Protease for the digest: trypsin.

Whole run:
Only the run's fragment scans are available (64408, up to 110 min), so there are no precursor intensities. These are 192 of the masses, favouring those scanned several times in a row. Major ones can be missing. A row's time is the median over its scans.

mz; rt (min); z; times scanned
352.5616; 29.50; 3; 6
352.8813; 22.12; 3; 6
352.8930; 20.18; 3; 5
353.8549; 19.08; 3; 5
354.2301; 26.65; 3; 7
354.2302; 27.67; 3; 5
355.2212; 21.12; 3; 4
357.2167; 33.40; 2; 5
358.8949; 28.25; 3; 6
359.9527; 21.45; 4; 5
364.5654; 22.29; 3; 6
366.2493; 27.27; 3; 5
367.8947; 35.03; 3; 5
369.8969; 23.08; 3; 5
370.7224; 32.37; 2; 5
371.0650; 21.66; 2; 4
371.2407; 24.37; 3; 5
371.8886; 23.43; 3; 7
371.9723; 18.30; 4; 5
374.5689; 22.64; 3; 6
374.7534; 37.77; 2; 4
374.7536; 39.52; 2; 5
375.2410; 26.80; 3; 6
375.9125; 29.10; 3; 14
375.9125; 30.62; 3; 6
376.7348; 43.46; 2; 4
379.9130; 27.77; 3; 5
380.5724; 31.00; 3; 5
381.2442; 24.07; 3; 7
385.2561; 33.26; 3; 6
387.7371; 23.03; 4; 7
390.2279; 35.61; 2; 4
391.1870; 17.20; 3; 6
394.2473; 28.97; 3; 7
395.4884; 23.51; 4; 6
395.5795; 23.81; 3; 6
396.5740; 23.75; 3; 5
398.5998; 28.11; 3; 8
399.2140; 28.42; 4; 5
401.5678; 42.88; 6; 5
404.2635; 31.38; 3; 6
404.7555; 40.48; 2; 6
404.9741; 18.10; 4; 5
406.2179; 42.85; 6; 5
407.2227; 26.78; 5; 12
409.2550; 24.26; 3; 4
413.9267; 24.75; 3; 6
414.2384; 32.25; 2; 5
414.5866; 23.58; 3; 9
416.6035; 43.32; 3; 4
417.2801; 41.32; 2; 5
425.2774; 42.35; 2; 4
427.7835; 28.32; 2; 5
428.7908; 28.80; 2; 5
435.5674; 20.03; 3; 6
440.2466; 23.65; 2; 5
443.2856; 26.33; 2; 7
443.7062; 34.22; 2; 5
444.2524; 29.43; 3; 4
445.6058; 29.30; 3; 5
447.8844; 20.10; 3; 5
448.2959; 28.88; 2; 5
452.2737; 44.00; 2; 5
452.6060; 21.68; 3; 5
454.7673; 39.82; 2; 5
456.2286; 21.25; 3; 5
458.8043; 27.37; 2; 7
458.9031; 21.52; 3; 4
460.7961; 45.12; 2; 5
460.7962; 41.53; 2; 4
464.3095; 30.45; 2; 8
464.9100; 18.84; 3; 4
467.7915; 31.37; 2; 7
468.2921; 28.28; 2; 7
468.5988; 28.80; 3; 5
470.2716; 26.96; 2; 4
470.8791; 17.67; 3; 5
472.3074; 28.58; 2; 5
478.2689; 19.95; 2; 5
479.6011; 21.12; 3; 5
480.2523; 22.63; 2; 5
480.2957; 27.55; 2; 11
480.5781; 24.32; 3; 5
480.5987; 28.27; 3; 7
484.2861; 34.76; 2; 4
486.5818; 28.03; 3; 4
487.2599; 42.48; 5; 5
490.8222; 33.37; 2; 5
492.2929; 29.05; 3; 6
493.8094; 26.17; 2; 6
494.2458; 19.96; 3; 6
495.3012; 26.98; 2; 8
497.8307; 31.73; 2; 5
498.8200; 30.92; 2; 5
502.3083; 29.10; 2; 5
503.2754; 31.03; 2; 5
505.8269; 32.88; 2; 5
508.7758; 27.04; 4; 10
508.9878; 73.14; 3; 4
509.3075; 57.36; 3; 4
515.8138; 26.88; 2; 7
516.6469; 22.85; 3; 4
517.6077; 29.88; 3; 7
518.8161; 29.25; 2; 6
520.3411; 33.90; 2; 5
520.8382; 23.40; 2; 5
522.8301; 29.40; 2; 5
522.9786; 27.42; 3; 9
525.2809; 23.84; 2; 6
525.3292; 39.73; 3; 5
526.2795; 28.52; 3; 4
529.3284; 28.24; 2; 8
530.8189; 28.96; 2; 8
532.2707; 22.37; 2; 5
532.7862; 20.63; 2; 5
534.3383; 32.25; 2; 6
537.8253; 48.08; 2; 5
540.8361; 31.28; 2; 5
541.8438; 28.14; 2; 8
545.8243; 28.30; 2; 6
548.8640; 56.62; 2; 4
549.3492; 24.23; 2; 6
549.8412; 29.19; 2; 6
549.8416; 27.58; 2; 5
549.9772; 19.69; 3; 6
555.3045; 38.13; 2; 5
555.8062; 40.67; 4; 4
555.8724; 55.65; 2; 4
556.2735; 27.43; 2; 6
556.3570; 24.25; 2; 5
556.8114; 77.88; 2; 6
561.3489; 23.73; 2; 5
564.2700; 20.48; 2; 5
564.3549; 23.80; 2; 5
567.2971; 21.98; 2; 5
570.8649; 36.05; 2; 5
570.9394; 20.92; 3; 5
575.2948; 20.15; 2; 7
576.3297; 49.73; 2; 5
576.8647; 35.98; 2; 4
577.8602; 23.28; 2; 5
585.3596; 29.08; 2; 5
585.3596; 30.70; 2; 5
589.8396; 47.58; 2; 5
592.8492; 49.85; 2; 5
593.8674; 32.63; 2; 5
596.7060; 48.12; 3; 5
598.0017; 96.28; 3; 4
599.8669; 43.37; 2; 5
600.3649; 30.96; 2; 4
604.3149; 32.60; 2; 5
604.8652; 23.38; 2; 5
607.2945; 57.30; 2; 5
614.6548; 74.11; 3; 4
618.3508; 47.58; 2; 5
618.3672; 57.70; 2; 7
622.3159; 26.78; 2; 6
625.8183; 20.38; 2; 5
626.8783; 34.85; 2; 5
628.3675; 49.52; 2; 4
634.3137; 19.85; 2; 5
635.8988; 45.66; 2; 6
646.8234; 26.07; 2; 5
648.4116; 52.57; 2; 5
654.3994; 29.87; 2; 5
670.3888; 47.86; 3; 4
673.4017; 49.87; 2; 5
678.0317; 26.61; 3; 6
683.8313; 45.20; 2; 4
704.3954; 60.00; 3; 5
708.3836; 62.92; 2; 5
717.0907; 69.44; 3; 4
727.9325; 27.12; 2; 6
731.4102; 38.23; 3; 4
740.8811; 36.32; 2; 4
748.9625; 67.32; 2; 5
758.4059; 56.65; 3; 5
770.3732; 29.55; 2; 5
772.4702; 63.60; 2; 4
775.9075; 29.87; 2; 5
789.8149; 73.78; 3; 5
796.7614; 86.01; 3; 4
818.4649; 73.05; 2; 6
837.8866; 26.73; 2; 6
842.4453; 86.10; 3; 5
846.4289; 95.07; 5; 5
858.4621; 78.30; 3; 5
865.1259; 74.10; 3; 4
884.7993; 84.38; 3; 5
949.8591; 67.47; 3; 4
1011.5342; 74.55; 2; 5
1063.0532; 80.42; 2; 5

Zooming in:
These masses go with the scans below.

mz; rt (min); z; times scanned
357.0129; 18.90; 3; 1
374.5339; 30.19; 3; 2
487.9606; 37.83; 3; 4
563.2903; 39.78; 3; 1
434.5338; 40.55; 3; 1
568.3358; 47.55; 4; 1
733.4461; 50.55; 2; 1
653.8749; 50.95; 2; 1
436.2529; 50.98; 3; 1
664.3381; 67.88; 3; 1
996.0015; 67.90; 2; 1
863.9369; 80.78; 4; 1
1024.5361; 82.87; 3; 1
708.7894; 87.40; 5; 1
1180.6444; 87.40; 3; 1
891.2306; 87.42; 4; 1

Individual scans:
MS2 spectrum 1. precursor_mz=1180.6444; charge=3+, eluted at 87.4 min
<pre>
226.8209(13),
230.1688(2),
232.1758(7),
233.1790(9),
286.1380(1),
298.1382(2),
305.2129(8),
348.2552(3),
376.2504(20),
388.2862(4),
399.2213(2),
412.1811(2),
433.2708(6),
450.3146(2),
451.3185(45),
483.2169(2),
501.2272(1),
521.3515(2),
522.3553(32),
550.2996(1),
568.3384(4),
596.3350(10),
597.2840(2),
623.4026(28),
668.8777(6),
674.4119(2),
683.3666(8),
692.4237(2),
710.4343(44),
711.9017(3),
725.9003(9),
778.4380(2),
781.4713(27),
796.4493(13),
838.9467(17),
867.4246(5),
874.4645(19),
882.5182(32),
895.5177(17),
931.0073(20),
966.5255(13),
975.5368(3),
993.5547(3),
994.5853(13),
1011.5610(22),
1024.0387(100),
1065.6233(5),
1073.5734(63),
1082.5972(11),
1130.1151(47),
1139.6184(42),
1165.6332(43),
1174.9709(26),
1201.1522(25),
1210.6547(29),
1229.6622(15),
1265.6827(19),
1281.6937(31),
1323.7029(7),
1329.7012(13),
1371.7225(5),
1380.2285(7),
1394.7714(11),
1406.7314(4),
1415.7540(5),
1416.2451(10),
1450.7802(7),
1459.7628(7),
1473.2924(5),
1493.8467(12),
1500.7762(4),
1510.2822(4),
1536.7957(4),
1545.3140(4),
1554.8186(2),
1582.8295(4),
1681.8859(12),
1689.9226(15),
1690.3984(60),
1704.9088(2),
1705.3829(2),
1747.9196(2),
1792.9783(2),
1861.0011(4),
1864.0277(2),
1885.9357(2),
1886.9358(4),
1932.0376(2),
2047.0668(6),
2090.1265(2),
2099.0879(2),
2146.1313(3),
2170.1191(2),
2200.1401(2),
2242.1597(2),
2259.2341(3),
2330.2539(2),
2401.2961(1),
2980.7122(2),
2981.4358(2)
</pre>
Putative peptide: [+304.2071]-AGYSLVVADRNPEAIADVIAAGAETASTAK[+304.2071]
How sure: 99%
Assignments: {"286.1380": "internal-VAD", "298.1382": "internal-PEA", "305.2129": "cleaved tag", "348.2552": "a1", "376.2504": "b1", "399.2213": "internal-IADV", "412.1811": "internal-NPEA", "433.2708": "b2", "451.3185": "y1", "522.3553": "y2", "568.3384": "a3", "596.3350": "b3", "597.2840": "internal-PEAIAD", "623.4026": "y3", "668.8777": "b10^2", "683.3666": "b4", "692.4237": "y4-H2O", "710.4343": "y4", "725.9003": "b11^2", "778.4380": "b5-H2O", "781.4713": "y5", "796.4493": "b5", "838.9467": "b13^2", "874.4645": "b14^2", "882.5182": "y6", "895.5177": "b6", "931.0073": "b15^2", "966.5255": "b16^2", "993.5547": "y7-H2O", "994.5853": "b7", "1011.5610": "y7", "1024.0387": "b17^2", "1065.6233": "b8", "1073.5734": "b18^2", "1082.5972": "y8", "1130.1151": "b19^2", "1139.6184": "y9", "1165.6332": "b20^2", "1174.9709": "parent-NH3^3", "1201.1522": "b21^2", "1210.6547": "y10", "1229.6622": "b22^2", "1281.6937": "y11", "1329.7012": "b24^2", "1371.7225": "b25-NH3^2", "1380.2285": "b25^2", "1394.7714": "y12", "1406.7314": "b26-H2O^2", "1415.7540": "b26^2", "1416.2451": "b26^2 13C", "1450.7802": "b11", "1493.8467": "y13", "1500.7762": "b28-H2O^2", "1536.7957": "b29-NH3^2", "1545.3140": "b29^2", "1582.8295": "y29^2", "1747.9196": "b14", "1792.9783": "y16", "1861.0011": "b15", "1864.0277": "y17", "1932.0376": "b16", "2047.0668": "b17", "2090.1265": "y19", "2146.1313": "b18", "2259.2341": "b19", "2330.2539": "b20", "2401.2961": "b21"}

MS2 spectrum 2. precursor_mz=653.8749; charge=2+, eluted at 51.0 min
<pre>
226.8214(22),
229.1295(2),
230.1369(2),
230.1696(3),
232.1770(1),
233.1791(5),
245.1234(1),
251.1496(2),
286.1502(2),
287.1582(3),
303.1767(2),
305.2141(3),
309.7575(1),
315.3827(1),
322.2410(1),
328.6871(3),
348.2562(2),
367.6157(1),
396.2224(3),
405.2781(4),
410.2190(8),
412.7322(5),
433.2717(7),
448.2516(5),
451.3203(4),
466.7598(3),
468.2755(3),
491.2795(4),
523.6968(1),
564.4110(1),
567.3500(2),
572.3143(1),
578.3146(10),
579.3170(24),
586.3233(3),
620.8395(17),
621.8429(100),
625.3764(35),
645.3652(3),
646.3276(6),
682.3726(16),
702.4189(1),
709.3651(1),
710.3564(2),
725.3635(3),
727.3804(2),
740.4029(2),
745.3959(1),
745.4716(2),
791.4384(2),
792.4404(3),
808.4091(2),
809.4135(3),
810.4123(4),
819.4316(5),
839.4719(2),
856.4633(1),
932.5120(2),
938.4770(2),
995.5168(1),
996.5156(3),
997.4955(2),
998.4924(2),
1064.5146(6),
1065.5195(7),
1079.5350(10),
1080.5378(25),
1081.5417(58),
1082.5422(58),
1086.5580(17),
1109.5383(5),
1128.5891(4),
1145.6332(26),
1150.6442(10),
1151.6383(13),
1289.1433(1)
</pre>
Putative peptide: [+304.2071]-YVDHIISR
How sure: 90%
Assignments: {"245.1234": "y2-NH3", "305.2141": "cleaved tag", "410.2190": "b4^2", "466.7598": "b5^2", "468.2755": "b1", "567.3500": "b2", "625.3764": "y5", "645.3652": "parent-NH3^2", "682.3726": "b3", "740.4029": "y6", "791.4384": "a4", "819.4316": "b4", "839.4719": "y7", "932.5120": "b5"}

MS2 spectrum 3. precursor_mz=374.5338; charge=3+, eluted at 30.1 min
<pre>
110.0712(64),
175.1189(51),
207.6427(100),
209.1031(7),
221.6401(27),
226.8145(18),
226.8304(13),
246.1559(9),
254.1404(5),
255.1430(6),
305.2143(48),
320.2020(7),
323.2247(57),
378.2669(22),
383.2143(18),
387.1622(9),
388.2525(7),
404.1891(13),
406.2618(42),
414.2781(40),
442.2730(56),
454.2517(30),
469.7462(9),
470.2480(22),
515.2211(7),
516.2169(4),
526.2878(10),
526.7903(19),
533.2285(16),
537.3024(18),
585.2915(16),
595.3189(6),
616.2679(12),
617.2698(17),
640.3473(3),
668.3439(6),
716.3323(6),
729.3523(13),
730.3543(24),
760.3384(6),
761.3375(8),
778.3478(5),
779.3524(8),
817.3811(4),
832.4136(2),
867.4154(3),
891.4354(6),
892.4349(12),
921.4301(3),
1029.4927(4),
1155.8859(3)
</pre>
Putative peptide: [+304.2071]-TMMAHAR
How sure: 99%
Assignments: {"110.0712": "imm. H", "175.1189": "y1", "246.1559": "y2", "305.2143": "cleaved tag", "378.2669": "a1", "383.2143": "y3", "406.2618": "b1", "454.2517": "y4", "537.3024": "b2", "585.2915": "y5", "640.3473": "a3", "668.3439": "b3", "716.3323": "y6"}

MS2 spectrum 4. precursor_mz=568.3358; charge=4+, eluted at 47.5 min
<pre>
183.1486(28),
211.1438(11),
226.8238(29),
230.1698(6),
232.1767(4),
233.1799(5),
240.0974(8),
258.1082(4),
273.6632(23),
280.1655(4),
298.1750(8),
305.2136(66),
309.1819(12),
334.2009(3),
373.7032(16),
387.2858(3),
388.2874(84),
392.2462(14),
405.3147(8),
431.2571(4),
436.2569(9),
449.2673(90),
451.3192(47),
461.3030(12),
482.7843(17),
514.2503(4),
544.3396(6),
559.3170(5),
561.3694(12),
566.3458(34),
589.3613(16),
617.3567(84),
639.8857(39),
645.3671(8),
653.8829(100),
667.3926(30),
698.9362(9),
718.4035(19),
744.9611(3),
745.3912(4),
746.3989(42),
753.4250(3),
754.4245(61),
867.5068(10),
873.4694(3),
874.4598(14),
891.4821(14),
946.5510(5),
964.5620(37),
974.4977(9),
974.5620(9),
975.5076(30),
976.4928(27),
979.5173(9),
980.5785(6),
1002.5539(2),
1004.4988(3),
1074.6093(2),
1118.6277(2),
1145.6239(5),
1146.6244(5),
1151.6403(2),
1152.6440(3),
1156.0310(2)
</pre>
Putative peptide: [+304.2071]-SGPAEQK[+304.2071]PLSTDK[+304.2071]
How sure: 99%
Assignments: {"183.1486": "internal-PL-CO", "211.1438": "internal-PL", "240.0974": "internal-EQ-H2O", "258.1082": "internal-EQ", "280.1655": "internal-PLS-H2O", "298.1750": "internal-PLS", "305.2136": "cleaved tag", "334.2009": "y3^2", "392.2462": "b1", "431.2571": "b2-H2O", "449.2673": "b2", "451.3192": "y1", "482.7843": "y6^2", "514.2503": "internal-PLSTD", "561.3694": "internal-QK[+304.2071]", "566.3458": "y2", "589.3613": "a4", "617.3567": "b4", "645.3671": "b7-NH3^2", "653.8829": "b7^2", "667.3926": "y3", "698.9362": "y7^2", "718.4035": "a5", "746.3989": "b5", "754.4245": "y4", "867.5068": "y5", "874.4598": "b6", "946.5510": "y6-H2O", "964.5620": "y6"}

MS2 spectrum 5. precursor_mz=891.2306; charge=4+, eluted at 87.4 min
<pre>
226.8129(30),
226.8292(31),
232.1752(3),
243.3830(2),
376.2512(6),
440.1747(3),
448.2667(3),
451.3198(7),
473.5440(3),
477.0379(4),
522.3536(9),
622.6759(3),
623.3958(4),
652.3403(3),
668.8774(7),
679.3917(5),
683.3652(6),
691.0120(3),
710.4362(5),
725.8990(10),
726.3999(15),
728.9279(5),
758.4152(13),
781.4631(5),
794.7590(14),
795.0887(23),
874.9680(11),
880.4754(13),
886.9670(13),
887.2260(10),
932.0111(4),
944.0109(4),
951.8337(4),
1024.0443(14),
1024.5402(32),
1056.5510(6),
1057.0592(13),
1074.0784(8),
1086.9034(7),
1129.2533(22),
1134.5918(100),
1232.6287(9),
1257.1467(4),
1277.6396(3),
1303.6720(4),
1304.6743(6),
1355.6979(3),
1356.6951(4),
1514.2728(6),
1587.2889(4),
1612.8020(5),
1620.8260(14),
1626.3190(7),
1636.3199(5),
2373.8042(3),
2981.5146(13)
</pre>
Putative peptide: [+304.2071]-AGYSLVVADRNPEAIADVIAAGAETASTAK[+304.2071] with a sodium ion in place of a proton (+21.982 Da); the site is not settled
How sure: 40%
Other candidates: another sequence or form, probability 60%
Assignments: {"376.2512": "b1", "451.3198": "y1", "522.3536": "y2", "623.3958": "y3", "652.3403": "y11^2", "668.8774": "b10^2", "683.3652": "b4", "710.4362": "y4", "725.8990": "b11^2", "726.3999": "b11^2 13C", "758.4152": "y13^2", "781.4631": "y5", "794.7590": "y21^3", "795.0887": "y21^3 13C", "886.9670": "parent-NH3^4", "887.2260": "parent-NH3^4 13C", "1024.0443": "b17^2", "1024.5402": "b17^2 13C", "1056.5510": "y19^2", "1057.0592": "y19^2 13C", "1232.6287": "y10", "1303.6720": "y11", "1304.6743": "y11 13C"}

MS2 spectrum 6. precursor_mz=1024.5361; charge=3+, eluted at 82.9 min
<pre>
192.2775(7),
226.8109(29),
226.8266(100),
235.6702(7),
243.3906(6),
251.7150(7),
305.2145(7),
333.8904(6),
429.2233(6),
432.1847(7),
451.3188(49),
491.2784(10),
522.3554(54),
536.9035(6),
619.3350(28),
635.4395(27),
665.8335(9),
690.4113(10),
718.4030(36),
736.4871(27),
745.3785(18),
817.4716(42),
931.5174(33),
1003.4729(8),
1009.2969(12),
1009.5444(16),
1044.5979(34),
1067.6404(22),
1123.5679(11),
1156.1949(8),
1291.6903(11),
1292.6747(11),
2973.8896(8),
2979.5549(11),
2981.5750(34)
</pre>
Putative peptide: [+304.2071]-GEQVVNIGSQDM[+15.9949]NDEVWLTLAK[+304.2071] picked at isotope +1
How sure: 50%
Other candidates: [+304.2071]-GEQVVNIGSQDMNDEVW[+15.9949]LTLAK[+304.2071] picked at isotope +1, probability 30%; [+304.2071]-GEQVVNIGSQDM[+15.9949]N[+0.9840]DEVWLTLAK[+304.2071], probability 10%; another sequence or form, probability 10%
Assignments, assuming the first: {"305.2145": "cleaved tag", "451.3188": "y1", "491.2784": "b2", "522.3554": "y2", "619.3350": "b3", "635.4395": "y3", "690.4113": "a4", "718.4030": "b4", "736.4871": "y4", "817.4716": "b5", "931.5174": "b6", "1044.5979": "b7"}

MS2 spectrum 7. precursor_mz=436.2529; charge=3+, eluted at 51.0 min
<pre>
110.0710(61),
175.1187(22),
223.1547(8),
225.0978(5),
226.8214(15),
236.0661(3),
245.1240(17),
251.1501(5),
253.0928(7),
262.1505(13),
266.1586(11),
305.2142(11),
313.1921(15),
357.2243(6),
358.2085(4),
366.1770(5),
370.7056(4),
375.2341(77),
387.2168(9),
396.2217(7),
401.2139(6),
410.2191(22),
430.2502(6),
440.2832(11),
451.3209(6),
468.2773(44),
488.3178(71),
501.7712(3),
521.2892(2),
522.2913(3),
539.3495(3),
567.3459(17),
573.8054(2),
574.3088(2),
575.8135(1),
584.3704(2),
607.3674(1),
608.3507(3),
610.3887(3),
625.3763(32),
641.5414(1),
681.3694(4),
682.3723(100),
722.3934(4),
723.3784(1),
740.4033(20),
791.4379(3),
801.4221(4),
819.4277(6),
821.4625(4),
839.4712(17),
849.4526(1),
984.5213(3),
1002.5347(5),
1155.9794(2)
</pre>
The same neutral mass as scan 2, in a different charge state and at about the same time. The peaks in common include scan 2's b1, b2, b3, b4, b4^2, y5, y6 and y7.
Putative peptide: [+304.2071]-YVDHIISR
How sure: 99%
Assignments: {"110.0710": "imm. H", "175.1187": "y1", "223.1547": "internal-HI-CO", "225.0978": "internal-DH-CO", "245.1240": "y2-NH3", "251.1501": "internal-HI", "253.0928": "internal-DH", "262.1505": "y2", "305.2142": "cleaved tag", "313.1921": "y5^2", "357.2243": "y3-H2O", "358.2085": "y3-NH3", "366.1770": "internal-DHI", "370.7056": "y6^2", "375.2341": "y3", "401.2139": "b4-H2O^2", "410.2191": "b4^2", "430.2502": "parent-H2O^3", "440.2832": "a1", "468.2773": "b1", "488.3178": "y4", "539.3495": "a2", "567.3459": "b2", "607.3674": "y5-H2O", "608.3507": "y5-NH3", "625.3763": "y5", "682.3723": "b3", "722.3934": "y6-H2O", "723.3784": "y6-NH3", "740.4033": "y6", "791.4379": "a4", "801.4221": "b4-H2O", "819.4277": "b4", "821.4625": "y7-H2O", "839.4712": "y7"}

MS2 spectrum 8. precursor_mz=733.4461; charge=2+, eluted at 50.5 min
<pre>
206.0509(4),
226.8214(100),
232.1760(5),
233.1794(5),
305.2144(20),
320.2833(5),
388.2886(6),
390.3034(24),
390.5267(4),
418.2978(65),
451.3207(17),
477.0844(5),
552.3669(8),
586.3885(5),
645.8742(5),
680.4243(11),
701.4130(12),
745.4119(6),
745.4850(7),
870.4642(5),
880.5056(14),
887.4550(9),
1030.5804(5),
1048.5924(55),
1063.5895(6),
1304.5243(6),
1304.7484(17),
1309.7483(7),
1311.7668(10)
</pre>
Putative peptide: [+304.2071]-LPAAEQTK[+304.2071]
How sure: 98%
Assignments: {"305.2144": "cleaved tag", "390.3034": "a1", "418.2978": "b1", "451.3207": "y1", "552.3669": "y2", "586.3885": "b3", "680.4243": "y3", "880.5056": "y5", "1030.5804": "y7-H2O", "1048.5924": "y7"}

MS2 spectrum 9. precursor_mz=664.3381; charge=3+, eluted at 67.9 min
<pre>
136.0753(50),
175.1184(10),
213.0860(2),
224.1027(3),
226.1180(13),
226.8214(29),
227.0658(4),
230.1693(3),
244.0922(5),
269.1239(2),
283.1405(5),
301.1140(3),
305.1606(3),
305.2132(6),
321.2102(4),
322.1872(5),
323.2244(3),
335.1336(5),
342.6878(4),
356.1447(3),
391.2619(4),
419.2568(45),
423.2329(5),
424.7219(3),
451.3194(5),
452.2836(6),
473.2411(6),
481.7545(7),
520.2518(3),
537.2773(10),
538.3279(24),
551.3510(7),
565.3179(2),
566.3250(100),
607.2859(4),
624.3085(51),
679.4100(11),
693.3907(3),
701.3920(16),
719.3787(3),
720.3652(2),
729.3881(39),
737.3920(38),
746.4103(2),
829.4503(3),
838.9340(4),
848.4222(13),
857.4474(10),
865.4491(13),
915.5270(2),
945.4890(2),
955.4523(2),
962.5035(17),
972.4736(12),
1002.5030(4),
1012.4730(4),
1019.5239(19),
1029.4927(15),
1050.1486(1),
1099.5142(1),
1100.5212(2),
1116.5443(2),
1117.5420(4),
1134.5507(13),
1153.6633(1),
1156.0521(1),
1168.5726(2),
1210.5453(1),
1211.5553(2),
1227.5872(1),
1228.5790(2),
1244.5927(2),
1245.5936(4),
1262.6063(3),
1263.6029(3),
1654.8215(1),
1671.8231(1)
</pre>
Putative peptide: [+304.2071]-NFYQDGPQLSNTFR
How sure: 99%
Assignments: {"136.0753": "imm. Y", "175.1184": "y1", "226.1180": "internal-PQ", "244.0922": "internal-QD", "283.1405": "internal-GPQ", "301.1140": "internal-QDG", "305.1606": "y2-NH3", "305.2132": "cleaved tag", "322.1872": "y2", "391.2619": "a1", "419.2568": "b1", "423.2329": "y3", "473.2411": "y8-NH3^2", "481.7545": "y8^2", "520.2518": "y4-NH3", "537.2773": "y4", "538.3279": "a2", "566.3250": "b2", "607.2859": "y5-NH3", "624.3085": "y5", "701.3920": "a3", "719.3787": "y6-H2O", "720.3652": "y6-NH3", "729.3881": "b3", "737.3920": "y6", "829.4503": "a4", "848.4222": "y7-NH3", "857.4474": "b4", "865.4491": "y7", "955.4523": "b5-NH3", "962.5035": "y8", "972.4736": "b5", "1002.5030": "y9-NH3", "1012.4730": "b6-NH3", "1019.5239": "y9", "1029.4927": "b6", "1116.5443": "y10-H2O", "1134.5507": "y10", "1244.5927": "y11-H2O", "1245.5936": "y11-NH3", "1262.6063": "y11", "1263.6029": "y11 13C"}

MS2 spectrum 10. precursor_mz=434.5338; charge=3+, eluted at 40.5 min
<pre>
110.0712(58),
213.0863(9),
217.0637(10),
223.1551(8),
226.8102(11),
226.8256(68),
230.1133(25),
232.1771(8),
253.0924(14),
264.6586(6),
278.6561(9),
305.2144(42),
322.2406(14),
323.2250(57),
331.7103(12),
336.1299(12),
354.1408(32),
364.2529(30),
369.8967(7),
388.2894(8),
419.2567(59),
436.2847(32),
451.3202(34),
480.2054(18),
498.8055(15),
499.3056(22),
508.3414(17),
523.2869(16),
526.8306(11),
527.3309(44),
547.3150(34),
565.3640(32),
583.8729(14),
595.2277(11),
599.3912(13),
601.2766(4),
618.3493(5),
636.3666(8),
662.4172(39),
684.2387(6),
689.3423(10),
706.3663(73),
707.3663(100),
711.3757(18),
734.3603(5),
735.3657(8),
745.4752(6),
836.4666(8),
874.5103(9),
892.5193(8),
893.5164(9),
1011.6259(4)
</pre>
Putative peptide: no reliable match

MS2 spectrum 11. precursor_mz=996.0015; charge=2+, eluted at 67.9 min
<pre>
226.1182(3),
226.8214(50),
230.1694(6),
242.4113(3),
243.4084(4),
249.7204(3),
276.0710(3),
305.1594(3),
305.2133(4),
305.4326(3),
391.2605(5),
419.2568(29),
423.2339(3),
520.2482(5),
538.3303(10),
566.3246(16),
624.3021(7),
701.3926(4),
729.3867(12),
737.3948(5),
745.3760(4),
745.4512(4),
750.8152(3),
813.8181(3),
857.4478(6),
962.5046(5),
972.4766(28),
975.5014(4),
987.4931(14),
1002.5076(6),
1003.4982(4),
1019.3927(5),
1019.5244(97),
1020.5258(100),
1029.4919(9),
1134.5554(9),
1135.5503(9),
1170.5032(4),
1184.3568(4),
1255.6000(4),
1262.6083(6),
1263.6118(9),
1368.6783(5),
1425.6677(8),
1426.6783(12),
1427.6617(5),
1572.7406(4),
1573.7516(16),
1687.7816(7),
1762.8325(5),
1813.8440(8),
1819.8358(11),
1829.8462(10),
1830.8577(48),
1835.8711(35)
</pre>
Same neutral mass as scan 9, at another charge and at about the same time. Recurring here: that scan's b6, y3, y5, y6, y8, y9, y10 and y11.
Putative peptide: [+304.2071]-NFYQDGPQLSNTFR
How sure: 99%
Assignments: {"226.1182": "internal-PQ", "305.1594": "y2-NH3", "305.2133": "cleaved tag", "391.2605": "a1", "419.2568": "b1", "423.2339": "y3", "520.2482": "y4-NH3", "538.3303": "a2", "566.3246": "b2", "624.3021": "y5", "701.3926": "a3", "729.3867": "b3", "737.3948": "y6", "857.4478": "b4", "962.5046": "y8", "972.4766": "b5", "987.4931": "parent-NH3^2", "1002.5076": "y9-NH3", "1019.5244": "y9", "1020.5258": "y9 13C", "1029.4919": "b6", "1134.5554": "y10", "1135.5503": "y10 13C", "1262.6083": "y11", "1263.6118": "y11 13C", "1425.6677": "y12", "1426.6783": "y12 13C", "1572.7406": "y13"}

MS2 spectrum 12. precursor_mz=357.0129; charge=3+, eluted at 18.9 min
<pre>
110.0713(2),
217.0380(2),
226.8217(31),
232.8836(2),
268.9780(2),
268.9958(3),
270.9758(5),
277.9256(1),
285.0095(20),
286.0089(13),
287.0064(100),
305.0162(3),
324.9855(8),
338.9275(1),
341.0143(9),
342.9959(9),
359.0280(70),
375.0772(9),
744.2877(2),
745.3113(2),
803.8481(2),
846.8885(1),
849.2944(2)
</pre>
Putative peptide: no peptide assigned

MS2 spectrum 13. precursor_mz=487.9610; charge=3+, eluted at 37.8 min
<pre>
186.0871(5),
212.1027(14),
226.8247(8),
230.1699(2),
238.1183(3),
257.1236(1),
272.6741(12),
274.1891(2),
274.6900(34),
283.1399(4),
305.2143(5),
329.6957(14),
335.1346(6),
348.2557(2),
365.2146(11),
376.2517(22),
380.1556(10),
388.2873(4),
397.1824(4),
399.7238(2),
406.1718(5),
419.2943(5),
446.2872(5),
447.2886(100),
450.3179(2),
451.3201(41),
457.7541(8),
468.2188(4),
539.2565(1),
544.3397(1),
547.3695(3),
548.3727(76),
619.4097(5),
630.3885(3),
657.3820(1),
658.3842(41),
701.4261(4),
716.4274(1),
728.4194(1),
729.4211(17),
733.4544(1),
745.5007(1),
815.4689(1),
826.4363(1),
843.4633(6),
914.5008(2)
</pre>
Putative peptide: unassigned

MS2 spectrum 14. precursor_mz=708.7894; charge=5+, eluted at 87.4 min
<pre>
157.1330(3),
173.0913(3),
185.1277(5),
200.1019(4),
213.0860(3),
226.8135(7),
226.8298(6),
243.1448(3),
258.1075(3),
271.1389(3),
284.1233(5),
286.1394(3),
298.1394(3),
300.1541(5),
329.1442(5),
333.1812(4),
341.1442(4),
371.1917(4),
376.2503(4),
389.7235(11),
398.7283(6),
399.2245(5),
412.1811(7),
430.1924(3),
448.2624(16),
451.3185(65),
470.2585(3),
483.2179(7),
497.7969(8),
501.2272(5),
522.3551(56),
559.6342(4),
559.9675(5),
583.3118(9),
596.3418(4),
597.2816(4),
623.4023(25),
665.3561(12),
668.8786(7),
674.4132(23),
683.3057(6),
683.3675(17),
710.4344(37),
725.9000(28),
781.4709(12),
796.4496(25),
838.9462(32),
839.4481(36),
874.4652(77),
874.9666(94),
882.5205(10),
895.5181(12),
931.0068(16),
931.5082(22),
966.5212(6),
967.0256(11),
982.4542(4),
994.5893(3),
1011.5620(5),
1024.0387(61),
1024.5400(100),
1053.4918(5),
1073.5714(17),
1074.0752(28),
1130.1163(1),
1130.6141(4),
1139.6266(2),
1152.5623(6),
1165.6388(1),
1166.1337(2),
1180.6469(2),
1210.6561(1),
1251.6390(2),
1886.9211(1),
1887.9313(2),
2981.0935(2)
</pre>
Same neutral mass as scan 1, in a different charge state and at about the same time. Recurring here: that scan's y2, y3, y4, y5, y6, y7, y9 and y10.
Putative peptide: [+304.2071]-AGYSLVVADRNPEAIADVIAAGAETASTAK[+304.2071]
How sure: 99%
Assignments: {"157.1330": "internal-AI-CO", "173.0913": "internal-TA", "185.1277": "internal-AI", "200.1019": "internal-AAG", "258.1075": "internal-GAE", "271.1389": "internal-AAGA", "286.1394": "internal-VAD", "298.1394": "internal-PEA", "300.1541": "internal-IAD", "329.1442": "internal-AGAE", "341.1442": "internal-NPE", "371.1917": "internal-AIAD", "376.2503": "b1", "399.2245": "internal-IADV", "412.1811": "internal-NPEA", "451.3185": "y1", "522.3551": "y2", "597.2816": "internal-PEAIAD", "623.4023": "y3", "665.3561": "b4-H2O", "668.8786": "b10^2", "683.3675": "b4", "710.4344": "y4", "725.9000": "b11^2", "781.4709": "y5", "796.4496": "b5", "838.9462": "b13^2", "839.4481": "b13^2 13C", "874.4652": "b14^2", "874.9666": "b14^2 13C", "882.5205": "y6", "895.5181": "b6", "931.0068": "b15^2", "931.5082": "b15^2 13C", "966.5212": "b16^2", "967.0256": "b16^2 13C", "994.5893": "b7", "1011.5620": "y7", "1024.0387": "b17^2", "1024.5400": "b17^2 13C", "1073.5714": "b18^2", "1074.0752": "b18^2 13C", "1130.1163": "b19^2", "1139.6266": "y9", "1165.6388": "b20^2", "1166.1337": "b20^2 13C", "1180.6469": "b9", "1210.6561": "y10"}

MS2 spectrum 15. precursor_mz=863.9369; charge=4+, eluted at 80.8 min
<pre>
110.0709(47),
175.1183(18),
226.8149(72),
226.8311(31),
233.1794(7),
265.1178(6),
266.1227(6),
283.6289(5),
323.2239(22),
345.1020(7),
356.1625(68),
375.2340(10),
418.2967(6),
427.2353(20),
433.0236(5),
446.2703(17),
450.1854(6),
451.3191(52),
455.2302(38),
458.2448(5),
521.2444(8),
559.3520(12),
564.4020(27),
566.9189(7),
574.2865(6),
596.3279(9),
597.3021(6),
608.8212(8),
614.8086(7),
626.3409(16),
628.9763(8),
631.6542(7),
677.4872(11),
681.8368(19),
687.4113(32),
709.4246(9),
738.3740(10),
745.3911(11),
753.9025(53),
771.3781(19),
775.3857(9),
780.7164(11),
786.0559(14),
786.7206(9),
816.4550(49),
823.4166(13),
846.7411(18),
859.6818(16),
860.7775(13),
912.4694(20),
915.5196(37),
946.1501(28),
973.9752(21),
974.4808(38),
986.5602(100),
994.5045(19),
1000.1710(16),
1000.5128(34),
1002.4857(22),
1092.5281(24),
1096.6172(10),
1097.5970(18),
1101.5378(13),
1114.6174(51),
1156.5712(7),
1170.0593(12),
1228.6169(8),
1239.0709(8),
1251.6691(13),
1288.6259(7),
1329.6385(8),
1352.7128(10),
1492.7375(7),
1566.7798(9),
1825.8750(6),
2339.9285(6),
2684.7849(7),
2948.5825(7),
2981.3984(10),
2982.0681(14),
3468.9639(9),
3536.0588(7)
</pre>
Putative peptide: [+304.2071]-Q[-17.0265]IMVYTHDSIGLGEDGPTHQAVEQLASLR
How sure: 60%
Other candidates: another sequence or form, probability 40%
Assignments: {"110.0709": "imm. H", "175.1183": "y1", "265.1178": "internal-YT", "266.1227": "internal-HQ", "375.2340": "y3", "446.2703": "y4", "559.3520": "y5", "626.3409": "y11^2", "681.8368": "b9^2", "687.4113": "y6", "738.3740": "b10^2", "745.3911": "y14-NH3^2", "753.9025": "y14^2", "816.4550": "y7", "846.7411": "b21^3", "859.6818": "parent-NH3^4", "915.5196": "y8", "973.9752": "b15^2", "974.4808": "b15^2 13C", "986.5602": "y9", "1002.4857": "b16^2", "1092.5281": "b18-H2O^2", "1096.6172": "y10-H2O", "1097.5970": "y10-NH3", "1101.5378": "b18^2", "1114.6174": "y10", "1170.0593": "b19^2", "1251.6691": "y11", "1352.7128": "y12"}

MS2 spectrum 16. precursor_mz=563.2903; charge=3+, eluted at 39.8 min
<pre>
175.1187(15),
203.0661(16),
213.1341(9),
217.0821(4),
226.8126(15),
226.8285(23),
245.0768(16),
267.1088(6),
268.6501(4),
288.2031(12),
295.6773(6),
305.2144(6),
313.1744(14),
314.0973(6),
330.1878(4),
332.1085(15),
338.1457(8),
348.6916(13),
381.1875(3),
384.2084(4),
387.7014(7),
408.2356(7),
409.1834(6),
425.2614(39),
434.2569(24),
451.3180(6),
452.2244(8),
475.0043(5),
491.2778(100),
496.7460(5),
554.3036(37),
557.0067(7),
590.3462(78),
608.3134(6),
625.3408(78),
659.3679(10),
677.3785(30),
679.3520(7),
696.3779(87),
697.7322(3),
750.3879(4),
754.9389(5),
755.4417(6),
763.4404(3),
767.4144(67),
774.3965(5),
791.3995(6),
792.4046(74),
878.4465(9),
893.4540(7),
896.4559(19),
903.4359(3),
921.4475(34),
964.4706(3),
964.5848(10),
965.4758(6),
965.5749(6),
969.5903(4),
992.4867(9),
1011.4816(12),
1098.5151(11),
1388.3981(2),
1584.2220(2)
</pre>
Putative peptide: [+304.2071]-EGVSDEAAAEHIR
How sure: 99%
Assignments: {"175.1187": "y1", "203.0661": "internal-SD", "213.1341": "y3^2", "217.0821": "internal-DE-CO", "245.0768": "internal-DE", "267.1088": "internal-EH", "268.6501": "y4-H2O^2", "288.2031": "y2", "305.2144": "cleaved tag", "313.1744": "y5^2", "314.0973": "internal-SDE-H2O", "332.1085": "internal-SDE", "338.1457": "internal-AEH", "348.6916": "y6^2", "384.2084": "y7^2", "408.2356": "y3-NH3", "409.1834": "internal-AAEH", "425.2614": "y3", "434.2569": "b1", "491.2778": "b2", "554.3036": "y4", "590.3462": "b3", "608.3134": "y5-NH3", "625.3408": "y5", "659.3679": "b4-H2O", "677.3785": "b4", "679.3520": "y6-NH3", "696.3779": "y6", "750.3879": "y7-NH3", "767.4144": "y7", "774.3965": "b5-H2O", "792.4046": "b5", "878.4465": "y8-H2O", "893.4540": "a6", "896.4559": "y8", "903.4359": "b6-H2O", "921.4475": "b6", "992.4867": "b7", "1011.4816": "y9", "1098.5151": "y10"}

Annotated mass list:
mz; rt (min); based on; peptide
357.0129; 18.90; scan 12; not assigned
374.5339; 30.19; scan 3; [+304.2071]-TMMAHAR
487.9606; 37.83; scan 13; not assigned
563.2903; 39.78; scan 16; [+304.2071]-EGVSDEAAAEHIR
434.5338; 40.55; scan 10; not assigned
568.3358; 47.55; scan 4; [+304.2071]-SGPAEQK[+304.2071]PLSTDK[+304.2071]
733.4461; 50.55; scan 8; [+304.2071]-LPAAEQTK[+304.2071]
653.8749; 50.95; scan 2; [+304.2071]-YVDHIISR
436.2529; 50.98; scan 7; [+304.2071]-YVDHIISR
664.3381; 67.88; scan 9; [+304.2071]-NFYQDGPQLSNTFR
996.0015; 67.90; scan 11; [+304.2071]-NFYQDGPQLSNTFR
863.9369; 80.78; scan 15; [+304.2071]-Q[-17.0265]IMVYTHDSIGLGEDGPTHQAVEQLASLR (uncertain)
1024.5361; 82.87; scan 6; [+304.2071]-GEQVVNIGSQDM[+15.9949]NDEVWLTLAK[+304.2071] picked at isotope +1 (modification uncertain)
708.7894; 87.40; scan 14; [+304.2071]-AGYSLVVADRNPEAIADVIAAGAETASTAK[+304.2071]
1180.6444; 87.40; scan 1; [+304.2071]-AGYSLVVADRNPEAIADVIAAGAETASTAK[+304.2071]
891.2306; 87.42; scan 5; [+304.2071]-AGYSLVVADRNPEAIADVIAAGAETASTAK[+304.2071], carrying a sodium ion in place of a proton (+21.982 Da) at an undetermined site (only a guess)